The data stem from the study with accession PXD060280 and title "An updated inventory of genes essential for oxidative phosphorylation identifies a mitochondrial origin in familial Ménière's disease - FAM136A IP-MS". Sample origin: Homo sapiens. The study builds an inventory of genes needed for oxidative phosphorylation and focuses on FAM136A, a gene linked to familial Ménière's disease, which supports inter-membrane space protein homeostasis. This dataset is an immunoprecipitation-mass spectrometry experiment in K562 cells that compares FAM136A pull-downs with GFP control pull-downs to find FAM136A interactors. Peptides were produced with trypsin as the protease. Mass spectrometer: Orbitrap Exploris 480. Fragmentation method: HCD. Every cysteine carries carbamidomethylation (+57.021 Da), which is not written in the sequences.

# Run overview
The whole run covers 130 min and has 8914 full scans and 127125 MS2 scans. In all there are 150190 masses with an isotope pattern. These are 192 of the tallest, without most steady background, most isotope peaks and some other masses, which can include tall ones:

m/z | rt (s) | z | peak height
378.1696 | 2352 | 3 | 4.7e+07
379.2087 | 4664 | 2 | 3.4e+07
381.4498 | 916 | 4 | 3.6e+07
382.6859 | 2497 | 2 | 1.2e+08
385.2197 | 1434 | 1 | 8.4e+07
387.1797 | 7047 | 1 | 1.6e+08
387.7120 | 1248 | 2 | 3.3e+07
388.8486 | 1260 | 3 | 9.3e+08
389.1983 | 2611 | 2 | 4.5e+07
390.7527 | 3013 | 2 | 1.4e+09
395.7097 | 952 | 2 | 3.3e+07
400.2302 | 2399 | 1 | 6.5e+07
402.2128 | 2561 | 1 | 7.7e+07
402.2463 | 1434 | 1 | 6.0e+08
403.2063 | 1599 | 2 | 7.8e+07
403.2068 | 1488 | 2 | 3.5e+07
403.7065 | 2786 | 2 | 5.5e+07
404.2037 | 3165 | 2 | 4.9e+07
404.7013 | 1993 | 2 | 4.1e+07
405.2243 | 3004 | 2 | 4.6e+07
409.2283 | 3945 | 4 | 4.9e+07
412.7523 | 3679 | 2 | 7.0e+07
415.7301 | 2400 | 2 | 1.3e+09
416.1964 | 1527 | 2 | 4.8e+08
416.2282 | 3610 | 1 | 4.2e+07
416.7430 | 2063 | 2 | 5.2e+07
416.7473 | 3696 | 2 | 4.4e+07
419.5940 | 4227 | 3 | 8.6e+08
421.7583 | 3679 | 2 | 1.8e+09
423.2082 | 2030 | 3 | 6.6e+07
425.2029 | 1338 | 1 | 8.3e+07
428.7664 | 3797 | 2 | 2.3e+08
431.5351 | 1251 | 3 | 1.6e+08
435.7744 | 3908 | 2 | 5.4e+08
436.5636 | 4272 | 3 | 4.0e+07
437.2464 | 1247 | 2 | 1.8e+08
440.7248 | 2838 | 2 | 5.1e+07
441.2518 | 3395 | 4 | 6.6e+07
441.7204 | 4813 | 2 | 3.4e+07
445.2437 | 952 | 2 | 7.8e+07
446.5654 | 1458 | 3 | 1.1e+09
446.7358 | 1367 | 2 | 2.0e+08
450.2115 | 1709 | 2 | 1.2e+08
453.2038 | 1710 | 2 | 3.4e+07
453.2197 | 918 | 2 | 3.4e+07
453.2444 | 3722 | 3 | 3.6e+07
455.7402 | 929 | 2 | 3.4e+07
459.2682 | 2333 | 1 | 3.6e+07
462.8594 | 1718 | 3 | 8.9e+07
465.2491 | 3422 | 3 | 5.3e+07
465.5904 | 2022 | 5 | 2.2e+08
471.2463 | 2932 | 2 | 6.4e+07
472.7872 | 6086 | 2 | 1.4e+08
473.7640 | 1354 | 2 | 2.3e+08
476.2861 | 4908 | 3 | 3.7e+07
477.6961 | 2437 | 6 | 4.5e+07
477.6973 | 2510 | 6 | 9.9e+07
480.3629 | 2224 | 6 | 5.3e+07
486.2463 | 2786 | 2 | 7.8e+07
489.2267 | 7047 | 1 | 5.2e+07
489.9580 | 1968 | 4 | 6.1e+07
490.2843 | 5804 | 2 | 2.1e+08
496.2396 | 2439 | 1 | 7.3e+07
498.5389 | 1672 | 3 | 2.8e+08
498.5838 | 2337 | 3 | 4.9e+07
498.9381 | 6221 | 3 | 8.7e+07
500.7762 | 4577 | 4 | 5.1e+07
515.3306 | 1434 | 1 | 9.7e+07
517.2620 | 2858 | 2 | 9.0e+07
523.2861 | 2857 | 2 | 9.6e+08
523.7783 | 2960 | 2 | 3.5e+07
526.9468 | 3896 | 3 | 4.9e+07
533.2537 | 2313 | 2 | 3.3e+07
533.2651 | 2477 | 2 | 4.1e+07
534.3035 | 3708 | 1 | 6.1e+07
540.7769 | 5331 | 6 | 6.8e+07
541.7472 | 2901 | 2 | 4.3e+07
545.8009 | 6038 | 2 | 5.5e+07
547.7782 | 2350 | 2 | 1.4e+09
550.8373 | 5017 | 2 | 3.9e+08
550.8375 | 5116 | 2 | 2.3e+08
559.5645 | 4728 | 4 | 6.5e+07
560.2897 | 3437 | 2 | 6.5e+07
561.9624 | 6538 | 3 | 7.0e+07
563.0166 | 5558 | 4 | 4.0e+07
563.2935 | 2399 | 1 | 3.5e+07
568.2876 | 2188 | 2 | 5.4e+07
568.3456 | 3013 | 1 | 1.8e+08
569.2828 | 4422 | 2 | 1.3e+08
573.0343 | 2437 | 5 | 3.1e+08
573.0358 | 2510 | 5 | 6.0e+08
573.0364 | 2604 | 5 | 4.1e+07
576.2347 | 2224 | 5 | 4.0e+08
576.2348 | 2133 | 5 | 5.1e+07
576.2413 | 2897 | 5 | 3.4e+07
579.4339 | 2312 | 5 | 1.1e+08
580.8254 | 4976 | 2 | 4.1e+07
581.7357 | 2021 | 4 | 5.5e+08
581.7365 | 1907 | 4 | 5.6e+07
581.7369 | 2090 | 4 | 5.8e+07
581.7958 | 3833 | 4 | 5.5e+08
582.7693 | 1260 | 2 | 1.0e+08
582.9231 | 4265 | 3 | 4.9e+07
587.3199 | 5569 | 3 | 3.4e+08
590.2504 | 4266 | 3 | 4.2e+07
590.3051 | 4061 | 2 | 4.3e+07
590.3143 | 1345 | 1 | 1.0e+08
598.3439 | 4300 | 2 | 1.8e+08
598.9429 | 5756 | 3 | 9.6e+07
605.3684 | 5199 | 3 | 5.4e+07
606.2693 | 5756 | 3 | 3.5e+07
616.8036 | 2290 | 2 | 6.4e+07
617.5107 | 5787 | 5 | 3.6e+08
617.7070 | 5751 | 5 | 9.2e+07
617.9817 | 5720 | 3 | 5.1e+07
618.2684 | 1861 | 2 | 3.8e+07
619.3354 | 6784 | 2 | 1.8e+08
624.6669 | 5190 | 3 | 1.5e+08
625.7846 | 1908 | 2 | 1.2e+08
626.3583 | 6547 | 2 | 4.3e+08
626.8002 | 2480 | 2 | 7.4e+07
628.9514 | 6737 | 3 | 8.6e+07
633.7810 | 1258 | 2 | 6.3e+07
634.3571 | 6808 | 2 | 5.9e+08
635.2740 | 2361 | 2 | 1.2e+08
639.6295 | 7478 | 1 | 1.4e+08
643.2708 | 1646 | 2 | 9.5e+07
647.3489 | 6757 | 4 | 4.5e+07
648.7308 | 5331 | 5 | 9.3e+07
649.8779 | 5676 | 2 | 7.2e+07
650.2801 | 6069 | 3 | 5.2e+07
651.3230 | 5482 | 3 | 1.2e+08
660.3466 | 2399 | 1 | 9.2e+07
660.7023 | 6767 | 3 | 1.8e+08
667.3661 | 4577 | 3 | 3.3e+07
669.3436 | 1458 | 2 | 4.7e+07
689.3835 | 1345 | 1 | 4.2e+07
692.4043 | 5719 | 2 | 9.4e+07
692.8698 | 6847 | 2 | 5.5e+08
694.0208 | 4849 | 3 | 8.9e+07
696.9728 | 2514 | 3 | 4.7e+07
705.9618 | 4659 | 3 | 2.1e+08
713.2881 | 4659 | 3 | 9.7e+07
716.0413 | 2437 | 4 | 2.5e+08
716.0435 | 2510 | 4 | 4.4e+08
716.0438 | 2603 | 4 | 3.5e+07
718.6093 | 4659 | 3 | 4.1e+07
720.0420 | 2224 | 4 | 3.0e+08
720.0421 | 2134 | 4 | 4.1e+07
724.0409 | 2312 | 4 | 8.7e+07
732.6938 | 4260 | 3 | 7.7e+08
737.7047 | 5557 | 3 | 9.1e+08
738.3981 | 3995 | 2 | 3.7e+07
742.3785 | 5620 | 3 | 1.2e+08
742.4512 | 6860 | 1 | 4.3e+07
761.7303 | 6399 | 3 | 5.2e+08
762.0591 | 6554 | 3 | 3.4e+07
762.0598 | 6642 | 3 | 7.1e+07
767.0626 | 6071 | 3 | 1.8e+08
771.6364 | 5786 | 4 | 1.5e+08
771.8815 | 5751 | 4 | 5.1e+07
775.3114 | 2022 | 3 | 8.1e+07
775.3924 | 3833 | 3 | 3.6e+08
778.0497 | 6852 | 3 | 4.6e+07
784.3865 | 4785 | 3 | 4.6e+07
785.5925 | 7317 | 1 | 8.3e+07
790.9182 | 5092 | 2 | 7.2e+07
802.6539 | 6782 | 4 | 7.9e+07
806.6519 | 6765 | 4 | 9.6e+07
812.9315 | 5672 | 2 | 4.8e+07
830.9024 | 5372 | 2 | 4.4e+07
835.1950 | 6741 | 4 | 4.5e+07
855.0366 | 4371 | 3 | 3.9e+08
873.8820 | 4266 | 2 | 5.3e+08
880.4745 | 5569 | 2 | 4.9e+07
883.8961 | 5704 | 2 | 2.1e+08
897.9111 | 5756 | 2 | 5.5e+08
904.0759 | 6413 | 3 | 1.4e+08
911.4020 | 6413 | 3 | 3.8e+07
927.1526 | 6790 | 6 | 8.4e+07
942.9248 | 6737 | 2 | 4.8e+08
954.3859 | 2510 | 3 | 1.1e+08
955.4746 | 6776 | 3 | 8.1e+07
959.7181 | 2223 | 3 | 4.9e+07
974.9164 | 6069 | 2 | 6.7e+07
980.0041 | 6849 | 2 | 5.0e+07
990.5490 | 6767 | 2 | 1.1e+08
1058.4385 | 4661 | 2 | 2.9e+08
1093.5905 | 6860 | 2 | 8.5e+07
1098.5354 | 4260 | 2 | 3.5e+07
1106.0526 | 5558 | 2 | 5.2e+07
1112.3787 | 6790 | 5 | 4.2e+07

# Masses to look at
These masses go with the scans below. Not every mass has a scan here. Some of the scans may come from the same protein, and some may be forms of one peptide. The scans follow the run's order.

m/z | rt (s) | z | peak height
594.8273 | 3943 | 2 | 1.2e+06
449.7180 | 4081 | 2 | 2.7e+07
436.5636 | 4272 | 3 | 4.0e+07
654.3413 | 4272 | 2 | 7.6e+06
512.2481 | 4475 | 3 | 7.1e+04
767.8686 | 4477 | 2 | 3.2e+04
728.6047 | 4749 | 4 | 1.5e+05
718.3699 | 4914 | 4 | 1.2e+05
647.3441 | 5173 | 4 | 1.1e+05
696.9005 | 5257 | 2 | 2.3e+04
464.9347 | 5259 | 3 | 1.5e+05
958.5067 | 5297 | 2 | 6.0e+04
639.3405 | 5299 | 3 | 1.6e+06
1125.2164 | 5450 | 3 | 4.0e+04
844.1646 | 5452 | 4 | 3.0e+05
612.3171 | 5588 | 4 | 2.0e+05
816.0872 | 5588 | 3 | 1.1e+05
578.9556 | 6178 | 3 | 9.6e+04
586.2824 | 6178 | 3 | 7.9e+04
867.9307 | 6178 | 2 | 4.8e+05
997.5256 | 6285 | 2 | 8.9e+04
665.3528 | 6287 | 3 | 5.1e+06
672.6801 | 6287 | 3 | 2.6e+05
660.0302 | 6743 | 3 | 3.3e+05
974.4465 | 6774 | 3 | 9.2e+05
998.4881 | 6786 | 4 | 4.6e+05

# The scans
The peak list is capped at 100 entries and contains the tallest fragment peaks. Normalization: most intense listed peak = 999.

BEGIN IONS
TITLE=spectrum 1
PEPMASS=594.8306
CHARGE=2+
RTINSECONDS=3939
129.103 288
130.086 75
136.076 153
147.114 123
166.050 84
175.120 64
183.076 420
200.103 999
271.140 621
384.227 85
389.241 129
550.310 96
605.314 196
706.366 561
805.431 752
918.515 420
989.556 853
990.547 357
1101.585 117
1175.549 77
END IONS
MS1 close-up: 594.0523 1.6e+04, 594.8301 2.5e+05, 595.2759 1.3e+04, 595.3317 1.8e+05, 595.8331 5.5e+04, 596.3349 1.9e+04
Fragment matches: 129.103 = y1-18; 130.086 = y1-17; 147.114 = y1; 183.076 = b2-17; 200.103 = b2; 271.140 = b3; 384.227 = b4; 389.241 = y3; 550.310 = y10-18^2; 605.314 = y5; 706.366 = y6; 805.431 = y7; 918.515 = y8; 989.556 = y9
ID: AQALVTSELEK 99%

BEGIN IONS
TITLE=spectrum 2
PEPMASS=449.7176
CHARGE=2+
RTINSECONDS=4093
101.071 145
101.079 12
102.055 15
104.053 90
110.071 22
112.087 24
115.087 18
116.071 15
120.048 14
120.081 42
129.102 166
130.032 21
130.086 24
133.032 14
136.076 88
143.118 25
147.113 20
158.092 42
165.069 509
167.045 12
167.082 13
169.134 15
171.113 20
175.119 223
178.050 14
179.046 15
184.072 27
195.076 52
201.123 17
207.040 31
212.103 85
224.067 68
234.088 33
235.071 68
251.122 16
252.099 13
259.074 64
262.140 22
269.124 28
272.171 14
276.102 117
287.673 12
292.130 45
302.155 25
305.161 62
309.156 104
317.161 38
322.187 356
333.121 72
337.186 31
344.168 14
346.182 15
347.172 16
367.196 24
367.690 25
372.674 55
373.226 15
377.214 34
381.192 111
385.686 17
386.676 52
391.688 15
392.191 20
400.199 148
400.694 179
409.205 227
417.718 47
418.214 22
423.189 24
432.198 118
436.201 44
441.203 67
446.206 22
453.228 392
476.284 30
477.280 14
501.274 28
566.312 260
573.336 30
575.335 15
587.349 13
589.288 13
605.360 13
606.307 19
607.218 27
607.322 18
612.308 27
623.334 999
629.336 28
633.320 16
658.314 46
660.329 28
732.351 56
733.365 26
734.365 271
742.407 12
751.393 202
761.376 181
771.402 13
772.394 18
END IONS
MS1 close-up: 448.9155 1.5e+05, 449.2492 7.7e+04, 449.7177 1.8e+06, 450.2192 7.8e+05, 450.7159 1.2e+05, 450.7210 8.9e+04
Fragment matches: 101.071 = imm(Q); 104.053 = imm(M); 112.087 = imm(R-17); 120.048 = a1; 120.081 = imm(F); 143.118 = internal-GL-28; 158.092 = y1-17; 171.113 = internal-GL; 175.119 = y1; 212.103 = b2-64; 259.074 = b2-17; 269.124 = b3-64; 276.102 = b2; 302.155 = internal-GLM; 305.161 = y2-17; 322.187 = y2; 333.121 = b3; 367.690 = y6-17^2; 417.718 = parent-64^2; 418.214 = a4; 436.201 = y3-17; 441.203 = parent-17^2; 446.206 = b4; 453.228 = y3; 566.312 = y4; 606.307 = y5-17; 623.334 = y5; 734.365 = y6-17; 751.393 = y6
ID: M[Oxidation]QGLMFR 99%

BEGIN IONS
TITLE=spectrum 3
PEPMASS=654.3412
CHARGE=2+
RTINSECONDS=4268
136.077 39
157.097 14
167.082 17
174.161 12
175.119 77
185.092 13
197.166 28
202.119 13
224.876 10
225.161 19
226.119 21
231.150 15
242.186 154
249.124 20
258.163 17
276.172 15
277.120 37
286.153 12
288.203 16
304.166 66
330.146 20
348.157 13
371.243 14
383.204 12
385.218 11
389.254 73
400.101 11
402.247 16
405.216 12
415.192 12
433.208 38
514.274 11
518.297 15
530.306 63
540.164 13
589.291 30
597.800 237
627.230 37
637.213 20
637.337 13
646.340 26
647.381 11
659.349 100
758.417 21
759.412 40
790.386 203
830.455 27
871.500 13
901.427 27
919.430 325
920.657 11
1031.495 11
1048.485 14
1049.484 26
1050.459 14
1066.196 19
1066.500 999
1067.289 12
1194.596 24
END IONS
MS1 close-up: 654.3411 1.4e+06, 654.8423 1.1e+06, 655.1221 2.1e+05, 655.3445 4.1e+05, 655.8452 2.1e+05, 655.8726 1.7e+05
Fragment matches: 175.119 = y1; 225.161 = b2-17; 242.186 = b2; 249.124 = internal-FE-28; 276.172 = internal-KF; 277.120 = internal-FE; 288.203 = y2; 371.243 = b3-18; 385.218 = y3-17; 389.254 = b3; 402.247 = y3; 405.216 = internal-KFE; 518.297 = b4; 530.306 = y4; 589.291 = y9-17^2; 597.800 = y9^2; 659.349 = y5; 790.386 = y6; 901.427 = y7-18; 919.430 = y7; 1048.485 = y8-18; 1066.500 = y8; 1194.596 = y9
ID: IKFEMEQNLR 99%

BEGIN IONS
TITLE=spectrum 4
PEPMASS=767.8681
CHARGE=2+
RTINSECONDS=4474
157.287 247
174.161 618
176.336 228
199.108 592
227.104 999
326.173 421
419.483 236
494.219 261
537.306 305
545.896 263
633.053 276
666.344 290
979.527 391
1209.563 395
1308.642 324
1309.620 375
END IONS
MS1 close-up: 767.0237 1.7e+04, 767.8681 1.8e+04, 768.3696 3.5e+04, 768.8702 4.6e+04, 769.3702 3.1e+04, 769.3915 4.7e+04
Fragment matches: 199.108 = a2; 227.104 = b2; 326.173 = b3; 537.306 = y4; 666.344 = y5; 979.527 = y8; 1209.563 = y10; 1308.642 = y11
ID: PEVDDEALEKFDK 90%

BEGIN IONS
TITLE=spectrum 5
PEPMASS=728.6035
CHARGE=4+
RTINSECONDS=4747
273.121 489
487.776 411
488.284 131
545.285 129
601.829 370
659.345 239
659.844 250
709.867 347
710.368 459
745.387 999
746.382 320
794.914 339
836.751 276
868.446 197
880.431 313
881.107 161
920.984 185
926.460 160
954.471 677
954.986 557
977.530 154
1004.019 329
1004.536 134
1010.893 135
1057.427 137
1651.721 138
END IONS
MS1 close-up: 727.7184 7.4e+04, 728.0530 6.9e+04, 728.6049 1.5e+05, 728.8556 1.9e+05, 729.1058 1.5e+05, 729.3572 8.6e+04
Fragment matches: 273.121 = b3; 487.776 = y9^2; 545.285 = y10^2; 601.829 = y11^2; 659.345 = y12^2; 659.844 = y12^2 M+1; 709.867 = y13^2; 710.368 = y13^2 M+1; 745.387 = y14^2; 794.914 = y15^2; 836.751 = y24^3; 868.446 = y16^2; 880.431 = y25^3; 954.471 = y18^2; 1004.019 = y19^2
ID: TGNMGSNDKVGDFVATDLDTGRPSTTVR 90%

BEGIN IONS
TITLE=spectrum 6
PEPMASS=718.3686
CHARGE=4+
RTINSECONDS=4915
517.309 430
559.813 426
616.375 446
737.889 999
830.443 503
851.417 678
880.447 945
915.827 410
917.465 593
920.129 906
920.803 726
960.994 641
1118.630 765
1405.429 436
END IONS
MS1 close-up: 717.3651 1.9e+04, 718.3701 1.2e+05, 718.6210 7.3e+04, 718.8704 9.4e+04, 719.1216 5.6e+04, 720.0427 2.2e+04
Fragment matches: 517.309 = y4; 559.813 = y10^2; 616.375 = y5; 737.889 = y13^2; 830.443 = y15^2; 851.417 = b7; 917.465 = y17^2; 960.994 = y18^2; 1118.630 = y10
ID: ITQIEHEVSSSGQEVQSSAKEVTQLR 90%

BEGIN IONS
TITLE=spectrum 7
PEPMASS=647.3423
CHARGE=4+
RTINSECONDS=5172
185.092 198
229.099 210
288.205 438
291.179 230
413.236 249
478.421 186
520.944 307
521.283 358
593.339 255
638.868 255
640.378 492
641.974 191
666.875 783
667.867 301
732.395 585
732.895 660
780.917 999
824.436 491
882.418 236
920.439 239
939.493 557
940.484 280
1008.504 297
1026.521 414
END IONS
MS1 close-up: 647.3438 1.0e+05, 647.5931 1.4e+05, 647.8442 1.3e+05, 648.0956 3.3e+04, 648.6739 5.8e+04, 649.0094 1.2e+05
Fragment matches: 185.092 = internal-PS; 229.099 = internal-PM; 288.205 = y2; 520.944 = y13^3; 521.283 = y13^3 M+1; 593.339 = y10^2; 640.378 = b5; 666.875 = y11^2; 732.395 = y12^2; 732.895 = y12^2 M+1; 780.917 = y13^2; 824.436 = y14^2; 939.493 = b8; 1008.504 = b9-18; 1026.521 = b9
ID: IIRQEPSDSPMFIINRNTGEIR 90%

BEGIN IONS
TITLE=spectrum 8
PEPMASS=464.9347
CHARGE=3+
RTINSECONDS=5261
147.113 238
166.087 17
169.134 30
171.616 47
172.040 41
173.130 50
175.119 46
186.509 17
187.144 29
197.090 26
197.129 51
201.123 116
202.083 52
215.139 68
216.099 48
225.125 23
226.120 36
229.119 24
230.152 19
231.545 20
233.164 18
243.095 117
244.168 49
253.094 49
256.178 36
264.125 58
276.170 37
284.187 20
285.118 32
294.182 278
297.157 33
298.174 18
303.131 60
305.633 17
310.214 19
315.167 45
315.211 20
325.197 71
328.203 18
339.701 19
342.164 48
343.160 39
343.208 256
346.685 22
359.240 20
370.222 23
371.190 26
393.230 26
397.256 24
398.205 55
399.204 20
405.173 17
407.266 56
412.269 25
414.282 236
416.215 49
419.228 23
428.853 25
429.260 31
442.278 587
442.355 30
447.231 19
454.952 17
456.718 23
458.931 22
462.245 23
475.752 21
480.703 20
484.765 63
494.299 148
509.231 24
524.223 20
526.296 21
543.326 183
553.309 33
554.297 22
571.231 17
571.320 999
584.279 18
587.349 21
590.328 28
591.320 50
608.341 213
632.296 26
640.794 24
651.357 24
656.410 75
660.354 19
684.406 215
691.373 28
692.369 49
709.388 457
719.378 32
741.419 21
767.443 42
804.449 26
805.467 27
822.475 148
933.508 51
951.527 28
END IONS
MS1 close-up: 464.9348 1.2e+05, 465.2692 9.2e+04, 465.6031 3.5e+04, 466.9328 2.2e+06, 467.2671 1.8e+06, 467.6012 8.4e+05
Fragment matches: 147.113 = y1; 173.130 = internal-SL-28; 187.144 = internal-LT-28; 197.129 = internal-LT-18; 201.123 = internal-SL; 202.083 = internal-NS; 215.139 = internal-LT; 216.099 = internal-TN; 229.119 = internal-VE; 256.178 = b2; 276.170 = y2-18; 285.118 = internal-TNS-18; 294.182 = y2; 297.157 = internal-NSL-18; 303.131 = internal-TNS; 315.167 = internal-NSL; 315.211 = a3; 325.197 = b3-18; 343.208 = b3; 346.685 = y6-17^2; 393.230 = b7^2; 407.266 = y3; 414.282 = a4; 416.215 = internal-LTNS; 442.278 = b4; 458.931 = parent-18^3; 484.765 = b9-18^2; 494.299 = y4; 543.326 = a5; 553.309 = b5-18; 554.297 = b5-17; 571.320 = b5; 590.328 = y5-18; 591.320 = y5-17; 608.341 = y5; 656.410 = a6; 684.406 = b6; 691.373 = y6-18; 692.369 = y6-17; 709.388 = y6; 767.443 = b7-18; 822.475 = y7; 933.508 = y8-18
ID: RVSVELTNSLFK 99%

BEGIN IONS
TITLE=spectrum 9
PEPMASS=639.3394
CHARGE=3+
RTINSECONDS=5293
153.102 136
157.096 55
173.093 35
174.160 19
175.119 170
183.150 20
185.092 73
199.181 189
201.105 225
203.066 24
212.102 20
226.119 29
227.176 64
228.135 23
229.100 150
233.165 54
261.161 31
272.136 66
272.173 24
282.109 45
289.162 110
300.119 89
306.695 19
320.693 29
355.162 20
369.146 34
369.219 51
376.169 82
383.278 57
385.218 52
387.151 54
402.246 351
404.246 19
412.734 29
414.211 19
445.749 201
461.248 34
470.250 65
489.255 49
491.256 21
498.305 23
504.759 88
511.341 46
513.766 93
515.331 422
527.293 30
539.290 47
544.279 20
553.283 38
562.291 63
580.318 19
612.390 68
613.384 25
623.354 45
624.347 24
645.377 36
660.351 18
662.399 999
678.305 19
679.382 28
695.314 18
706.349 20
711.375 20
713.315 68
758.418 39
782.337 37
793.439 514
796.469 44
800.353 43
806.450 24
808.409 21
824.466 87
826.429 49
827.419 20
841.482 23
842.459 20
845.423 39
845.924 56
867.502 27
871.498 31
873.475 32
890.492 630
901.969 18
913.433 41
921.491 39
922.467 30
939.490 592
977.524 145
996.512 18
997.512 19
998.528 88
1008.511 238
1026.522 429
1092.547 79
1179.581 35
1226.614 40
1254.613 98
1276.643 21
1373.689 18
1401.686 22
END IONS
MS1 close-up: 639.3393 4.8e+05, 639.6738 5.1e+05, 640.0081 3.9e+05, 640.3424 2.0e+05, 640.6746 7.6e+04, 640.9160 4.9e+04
Relative to scan 7, this peptide measures about 670.34 Da lighter. Recurring here: scan 7's b8 and b9. Shifted by that mass, divided by the ion's charge: scan 7's y13^2 to 445.749 (y7^2 here).
Fragment matches: 157.096 = internal-PS-28; 175.119 = y1; 185.092 = internal-PS; 199.181 = a2; 201.105 = internal-PM-28; 203.066 = internal-SD; 227.176 = b2; 228.135 = internal-IN; 229.100 = internal-PM; 233.165 = internal-FI-28; 261.161 = internal-FI; 272.136 = y2-17; 282.109 = internal-PSD-18; 289.162 = y2; 300.119 = internal-PSD; 320.693 = b5^2; 355.162 = internal-QEP; 369.219 = b6^2; 376.169 = internal-PMF; 383.278 = b3; 385.218 = y3-17; 387.151 = internal-PSDS; 402.246 = y3; 412.734 = b7^2; 414.211 = internal-RQE; 445.749 = y7^2; 461.248 = b8-18^2; 470.250 = b8^2; 489.255 = internal-PMFI; 498.305 = y4-17; 504.759 = b9-18^2; 513.766 = b9^2; 515.331 = y4; 527.293 = internal-IRQE; 553.283 = b10-18^2; 562.291 = b10^2; 623.354 = b5-17; 645.377 = y5-17; 662.399 = y5; 793.439 = y6; 796.469 = a7; 806.450 = b7-18; 824.466 = b7; 845.423 = y14^2; 845.924 = y14^2 M+1; 890.492 = y7; 901.969 = y15^2; 922.467 = b8-17; 939.490 = b8; 977.524 = y8; 998.528 = a9; 1008.511 = b9-18; 1026.522 = b9; 1092.547 = y9; 1179.581 = y10; 1226.614 = a11; 1254.613 = b11; 1276.643 = y11; 1373.689 = a12; 1401.686 = b12
ID: IIRQEPSDSPMFIINR 99%

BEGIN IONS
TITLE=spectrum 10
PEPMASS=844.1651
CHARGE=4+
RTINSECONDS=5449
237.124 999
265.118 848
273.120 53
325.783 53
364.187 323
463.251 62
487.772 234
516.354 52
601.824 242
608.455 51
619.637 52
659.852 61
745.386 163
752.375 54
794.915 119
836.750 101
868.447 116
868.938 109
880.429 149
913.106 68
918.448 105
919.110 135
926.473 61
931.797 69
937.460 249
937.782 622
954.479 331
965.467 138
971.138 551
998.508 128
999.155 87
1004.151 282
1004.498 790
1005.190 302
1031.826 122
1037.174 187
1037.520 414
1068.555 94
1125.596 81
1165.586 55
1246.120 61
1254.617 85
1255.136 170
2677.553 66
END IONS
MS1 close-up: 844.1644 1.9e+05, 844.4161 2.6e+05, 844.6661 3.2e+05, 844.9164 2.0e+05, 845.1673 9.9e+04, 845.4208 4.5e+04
Compared with scan 5, the neutral mass is about 462.25 Da heavier. Recurring here: that scan's y9^2, y11^2, y14^2, y15^2, y16^2, y18^2, y24^3 and y25^3.
Fragment matches: 237.124 = a2; 265.118 = b2; 273.120 = internal-TGN; 364.187 = b3; 463.251 = b4; 487.772 = y9^2; 601.824 = y11^2; 745.386 = y14^2; 794.915 = y15^2; 836.750 = y24^3; 868.447 = y16^2; 880.429 = y25^3; 918.448 = y26^3; 937.460 = y27^3; 937.782 = b27^3; 954.479 = y18^2; 971.138 = y28^3; 1004.151 = y29^3; 1037.174 = y30^3; 1246.120 = y24-17^2; 1254.617 = y24^2
ID: TYVVTGNMGSNDKVGDFVATDLDTGRPSTTVR 90%

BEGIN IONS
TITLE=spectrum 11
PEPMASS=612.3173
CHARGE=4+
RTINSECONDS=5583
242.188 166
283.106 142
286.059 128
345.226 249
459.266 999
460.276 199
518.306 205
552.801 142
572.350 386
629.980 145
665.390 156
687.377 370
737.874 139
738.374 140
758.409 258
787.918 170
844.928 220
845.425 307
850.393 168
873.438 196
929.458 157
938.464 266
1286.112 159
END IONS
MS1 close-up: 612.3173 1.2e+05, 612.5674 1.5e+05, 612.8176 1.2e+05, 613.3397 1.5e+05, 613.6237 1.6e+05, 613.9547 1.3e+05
Fragment matches: 242.188 = b2; 345.226 = y3; 459.266 = y4; 518.306 = b4; 572.350 = y5; 687.377 = y6; 737.874 = b12^2; 738.374 = b12^2 M+1; 758.409 = y7; 844.928 = b14^2; 845.425 = b14^2 M+1; 873.438 = y8; 929.458 = b16-17^2
ID: IKFEMEQNLRQGVDADINGLR 90%

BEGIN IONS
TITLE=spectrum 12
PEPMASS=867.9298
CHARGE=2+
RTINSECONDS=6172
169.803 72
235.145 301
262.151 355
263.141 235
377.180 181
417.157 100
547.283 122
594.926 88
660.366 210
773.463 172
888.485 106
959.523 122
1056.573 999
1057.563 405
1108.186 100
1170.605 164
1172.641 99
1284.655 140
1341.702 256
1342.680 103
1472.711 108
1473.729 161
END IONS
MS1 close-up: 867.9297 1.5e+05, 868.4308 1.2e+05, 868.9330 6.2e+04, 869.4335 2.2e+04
Fragment matches: 235.145 = a2; 262.151 = y2; 263.141 = b2; 377.180 = y3; 417.157 = internal-MGNN; 547.283 = y5; 660.366 = y6; 773.463 = y7; 888.485 = y8; 959.523 = y9; 1056.573 = y10; 1170.605 = y11; 1284.655 = y12; 1341.702 = y13; 1472.711 = y14; 1473.729 = b14
ID: YVMGNNPADLLAVDSR 99%

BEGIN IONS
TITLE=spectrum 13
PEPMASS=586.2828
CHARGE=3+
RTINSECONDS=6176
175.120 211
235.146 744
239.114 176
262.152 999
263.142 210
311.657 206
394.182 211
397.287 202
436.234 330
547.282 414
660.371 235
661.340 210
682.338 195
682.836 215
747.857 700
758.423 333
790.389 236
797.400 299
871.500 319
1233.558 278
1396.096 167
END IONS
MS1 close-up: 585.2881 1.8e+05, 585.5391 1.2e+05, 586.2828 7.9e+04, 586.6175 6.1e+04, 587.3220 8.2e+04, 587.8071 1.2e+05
Fragment matches: 175.120 = y1; 235.146 = a2; 262.152 = y2; 263.142 = b2; 394.182 = b3; 547.282 = y5; 660.371 = y6; 682.338 = y13^2; 682.836 = y13^2 M+1; 747.857 = y14^2; 797.400 = y15^2
ID: YVMGNNPADLLAVDSR plus a sodium ion in place of a proton (+21.982 Da), site not determined 40%

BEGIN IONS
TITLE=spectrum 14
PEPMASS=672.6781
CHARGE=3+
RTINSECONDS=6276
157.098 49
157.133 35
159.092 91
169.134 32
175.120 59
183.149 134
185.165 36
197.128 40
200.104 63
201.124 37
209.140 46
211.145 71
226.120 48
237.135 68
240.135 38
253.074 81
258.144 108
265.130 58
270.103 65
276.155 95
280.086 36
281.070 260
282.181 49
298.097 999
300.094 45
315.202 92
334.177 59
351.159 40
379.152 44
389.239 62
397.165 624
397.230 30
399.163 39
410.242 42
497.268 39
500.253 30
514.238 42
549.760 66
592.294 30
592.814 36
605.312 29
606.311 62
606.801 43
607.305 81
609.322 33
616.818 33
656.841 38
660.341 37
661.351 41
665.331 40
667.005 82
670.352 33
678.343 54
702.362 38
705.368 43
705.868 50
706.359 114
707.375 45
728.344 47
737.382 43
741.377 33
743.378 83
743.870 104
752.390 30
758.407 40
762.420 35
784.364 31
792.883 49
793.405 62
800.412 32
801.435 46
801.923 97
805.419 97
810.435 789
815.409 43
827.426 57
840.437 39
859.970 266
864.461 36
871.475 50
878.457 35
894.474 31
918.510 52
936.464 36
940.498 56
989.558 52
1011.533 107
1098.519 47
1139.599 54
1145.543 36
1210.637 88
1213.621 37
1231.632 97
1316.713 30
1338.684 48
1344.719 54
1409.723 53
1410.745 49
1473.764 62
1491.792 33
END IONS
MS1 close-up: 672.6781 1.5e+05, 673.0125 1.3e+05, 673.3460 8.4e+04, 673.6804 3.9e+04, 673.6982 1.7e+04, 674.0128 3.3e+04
Fragment matches: nothing assigned
ID: unknown

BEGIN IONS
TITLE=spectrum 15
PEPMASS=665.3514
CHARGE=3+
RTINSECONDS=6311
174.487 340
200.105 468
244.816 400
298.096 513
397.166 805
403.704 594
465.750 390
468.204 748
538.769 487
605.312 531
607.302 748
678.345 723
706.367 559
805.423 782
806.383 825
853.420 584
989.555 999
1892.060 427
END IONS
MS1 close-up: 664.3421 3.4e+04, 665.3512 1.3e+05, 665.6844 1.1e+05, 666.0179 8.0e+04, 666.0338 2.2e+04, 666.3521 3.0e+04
Compared with scan 1, the neutral mass is about 805.39 Da heavier. The peaks in common include scan 1's y5, y6, y7 and y9.
Fragment matches: 200.105 = internal-AQ; 298.096 = b2; 397.166 = b3; 403.704 = b7^2; 538.769 = b10^2; 605.312 = y5; 607.302 = b5; 678.345 = b6; 706.367 = y6; 805.423 = y7; 806.383 = b7; 989.555 = y9
ID: CHVPLAQAQALVTSELEK 99%

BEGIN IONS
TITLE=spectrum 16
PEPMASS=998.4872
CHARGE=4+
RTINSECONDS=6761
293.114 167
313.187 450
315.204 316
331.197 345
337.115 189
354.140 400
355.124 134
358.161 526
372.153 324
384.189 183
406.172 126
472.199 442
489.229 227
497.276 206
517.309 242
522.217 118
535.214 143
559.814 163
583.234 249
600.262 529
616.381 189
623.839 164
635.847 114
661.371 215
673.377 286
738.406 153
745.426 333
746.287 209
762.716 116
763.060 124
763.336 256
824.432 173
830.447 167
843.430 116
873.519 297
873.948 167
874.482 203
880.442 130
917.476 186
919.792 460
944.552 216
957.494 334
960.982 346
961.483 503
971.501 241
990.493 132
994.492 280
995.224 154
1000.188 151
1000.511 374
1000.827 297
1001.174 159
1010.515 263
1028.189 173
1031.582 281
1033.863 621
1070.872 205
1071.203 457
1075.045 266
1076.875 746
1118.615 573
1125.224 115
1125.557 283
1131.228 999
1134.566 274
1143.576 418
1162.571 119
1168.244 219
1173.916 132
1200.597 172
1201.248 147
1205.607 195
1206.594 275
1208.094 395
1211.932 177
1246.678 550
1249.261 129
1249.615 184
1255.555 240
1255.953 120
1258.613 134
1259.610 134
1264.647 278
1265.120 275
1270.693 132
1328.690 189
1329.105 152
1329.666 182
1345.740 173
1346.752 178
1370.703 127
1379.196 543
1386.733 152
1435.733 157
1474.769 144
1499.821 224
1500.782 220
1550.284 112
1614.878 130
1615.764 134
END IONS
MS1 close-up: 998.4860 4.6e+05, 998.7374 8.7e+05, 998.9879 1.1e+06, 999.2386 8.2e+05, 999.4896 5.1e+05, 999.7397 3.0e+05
Relative to scan 6, this peptide measures about 1120.47 Da heavier. The peaks in common include scan 6's y4, y5, y10, y10^2, y15^2, y17^2 and y18^2.
Fragment matches: 293.114 = internal-YE; 354.140 = internal-ENQ-18; 358.161 = b3; 372.153 = internal-ENQ; 406.172 = internal-NQY; 472.199 = b4; 517.309 = y4; 522.217 = internal-QYET; 535.214 = internal-ENQY; 559.814 = y10^2; 583.234 = b5-17; 600.262 = b5; 616.381 = y5; 623.839 = y11^2; 673.377 = y12^2; 745.426 = y6; 746.287 = b6-17; 762.716 = y21^3; 763.336 = b6; 830.447 = y15^2; 843.430 = y23^3; 873.519 = y7; 873.948 = y16^2; 917.476 = y17^2; 919.792 = y25^3; 944.552 = y8; 957.494 = y26^3; 960.982 = y18^2; 961.483 = y18^2 M+1; 1000.188 = y27^3; 1010.515 = y19^2; 1031.582 = y9; 1033.863 = y28^3; 1075.045 = y20^2; 1076.875 = y29^3; 1118.615 = y10; 1131.228 = y30^3; 1134.566 = y21-18^2; 1143.576 = y21^2; 1173.916 = y31^3; 1208.094 = y22^2; 1211.932 = y32^3; 1246.678 = y11; 1264.647 = y23^2; 1345.740 = y12; 1346.752 = y12 M+1; 1379.196 = y25^2; 1435.733 = y26^2; 1474.769 = y13; 1550.284 = y28^2
ID: DIENQYETQITQIEHEVSSSGQEVQSSAKEVTQLR 99%

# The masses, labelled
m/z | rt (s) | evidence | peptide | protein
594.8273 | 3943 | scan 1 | AQALVTSELEK | FAM136A
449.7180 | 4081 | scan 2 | M[Oxidation]QGLMFR | FAM136A
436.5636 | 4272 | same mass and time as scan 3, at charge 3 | IKFEMEQNLR | KRT9 (or a close relative)
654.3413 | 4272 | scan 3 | IKFEMEQNLR | KRT9 (or a close relative)
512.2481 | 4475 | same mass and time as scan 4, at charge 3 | PEVDDEALEKFDK | LGB of Bos taurus, a contaminant
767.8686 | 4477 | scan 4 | PEVDDEALEKFDK | LGB of Bos taurus, a contaminant
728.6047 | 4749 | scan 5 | TGNMGSNDKVGDFVATDLDTGRPSTTVR | DSG1
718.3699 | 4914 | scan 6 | ITQIEHEVSSSGQEVQSSAKEVTQLR | KRT9 (or a close relative)
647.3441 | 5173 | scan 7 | IIRQEPSDSPMFIINRNTGEIR | DSG1
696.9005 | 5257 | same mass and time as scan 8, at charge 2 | RVSVELTNSLFK | JUP
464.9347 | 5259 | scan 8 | RVSVELTNSLFK | JUP
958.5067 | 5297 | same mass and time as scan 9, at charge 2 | IIRQEPSDSPMFIINR | DSG1
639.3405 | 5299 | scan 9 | IIRQEPSDSPMFIINR | DSG1
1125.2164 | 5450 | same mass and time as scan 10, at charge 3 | TYVVTGNMGSNDKVGDFVATDLDTGRPSTTVR | DSG1
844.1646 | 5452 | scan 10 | TYVVTGNMGSNDKVGDFVATDLDTGRPSTTVR | DSG1
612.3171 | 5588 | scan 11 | IKFEMEQNLRQGVDADINGLR | KRT9 (or a close relative)
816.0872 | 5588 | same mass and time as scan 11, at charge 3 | IKFEMEQNLRQGVDADINGLR | KRT9 (or a close relative)
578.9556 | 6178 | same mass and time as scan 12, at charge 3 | YVMGNNPADLLAVDSR | DSG1
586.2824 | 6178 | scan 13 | YVMGNNPADLLAVDSR with a sodium ion in place of a proton (+21.982 Da) (unlocalised) (only a guess) | DSG1, if the peptide is right
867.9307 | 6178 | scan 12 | YVMGNNPADLLAVDSR | DSG1
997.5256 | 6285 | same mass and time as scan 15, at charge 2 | CHVPLAQAQALVTSELEK | FAM136A
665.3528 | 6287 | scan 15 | CHVPLAQAQALVTSELEK | FAM136A
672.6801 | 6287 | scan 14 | no label | -
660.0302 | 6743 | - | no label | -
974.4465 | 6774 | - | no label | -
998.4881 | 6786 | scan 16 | DIENQYETQITQIEHEVSSSGQEVQSSAKEVTQLR | KRT9 (or a close relative)

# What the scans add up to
- Scans 1, 2 and 15: 3 peptides of Protein FAM136A (FAM136A, Q96C01). These scans cover residues 28-34 and 57-74 of its 138 residues.
- Scans 3, 6, 11 and 16: 4 peptides of Keratin, type I cytoskeletal 9 (KRT9, P35527). These scans cover residues 241-261 and 340-374 of its 623 residues.
- Scans 5, 7, 9, 10 and 12: 5 peptides of Desmoglein-1 (DSG1, Q02413). These scans cover residues 198-219 and 391-438 of its 1049 residues. Scan 13 may belong here too.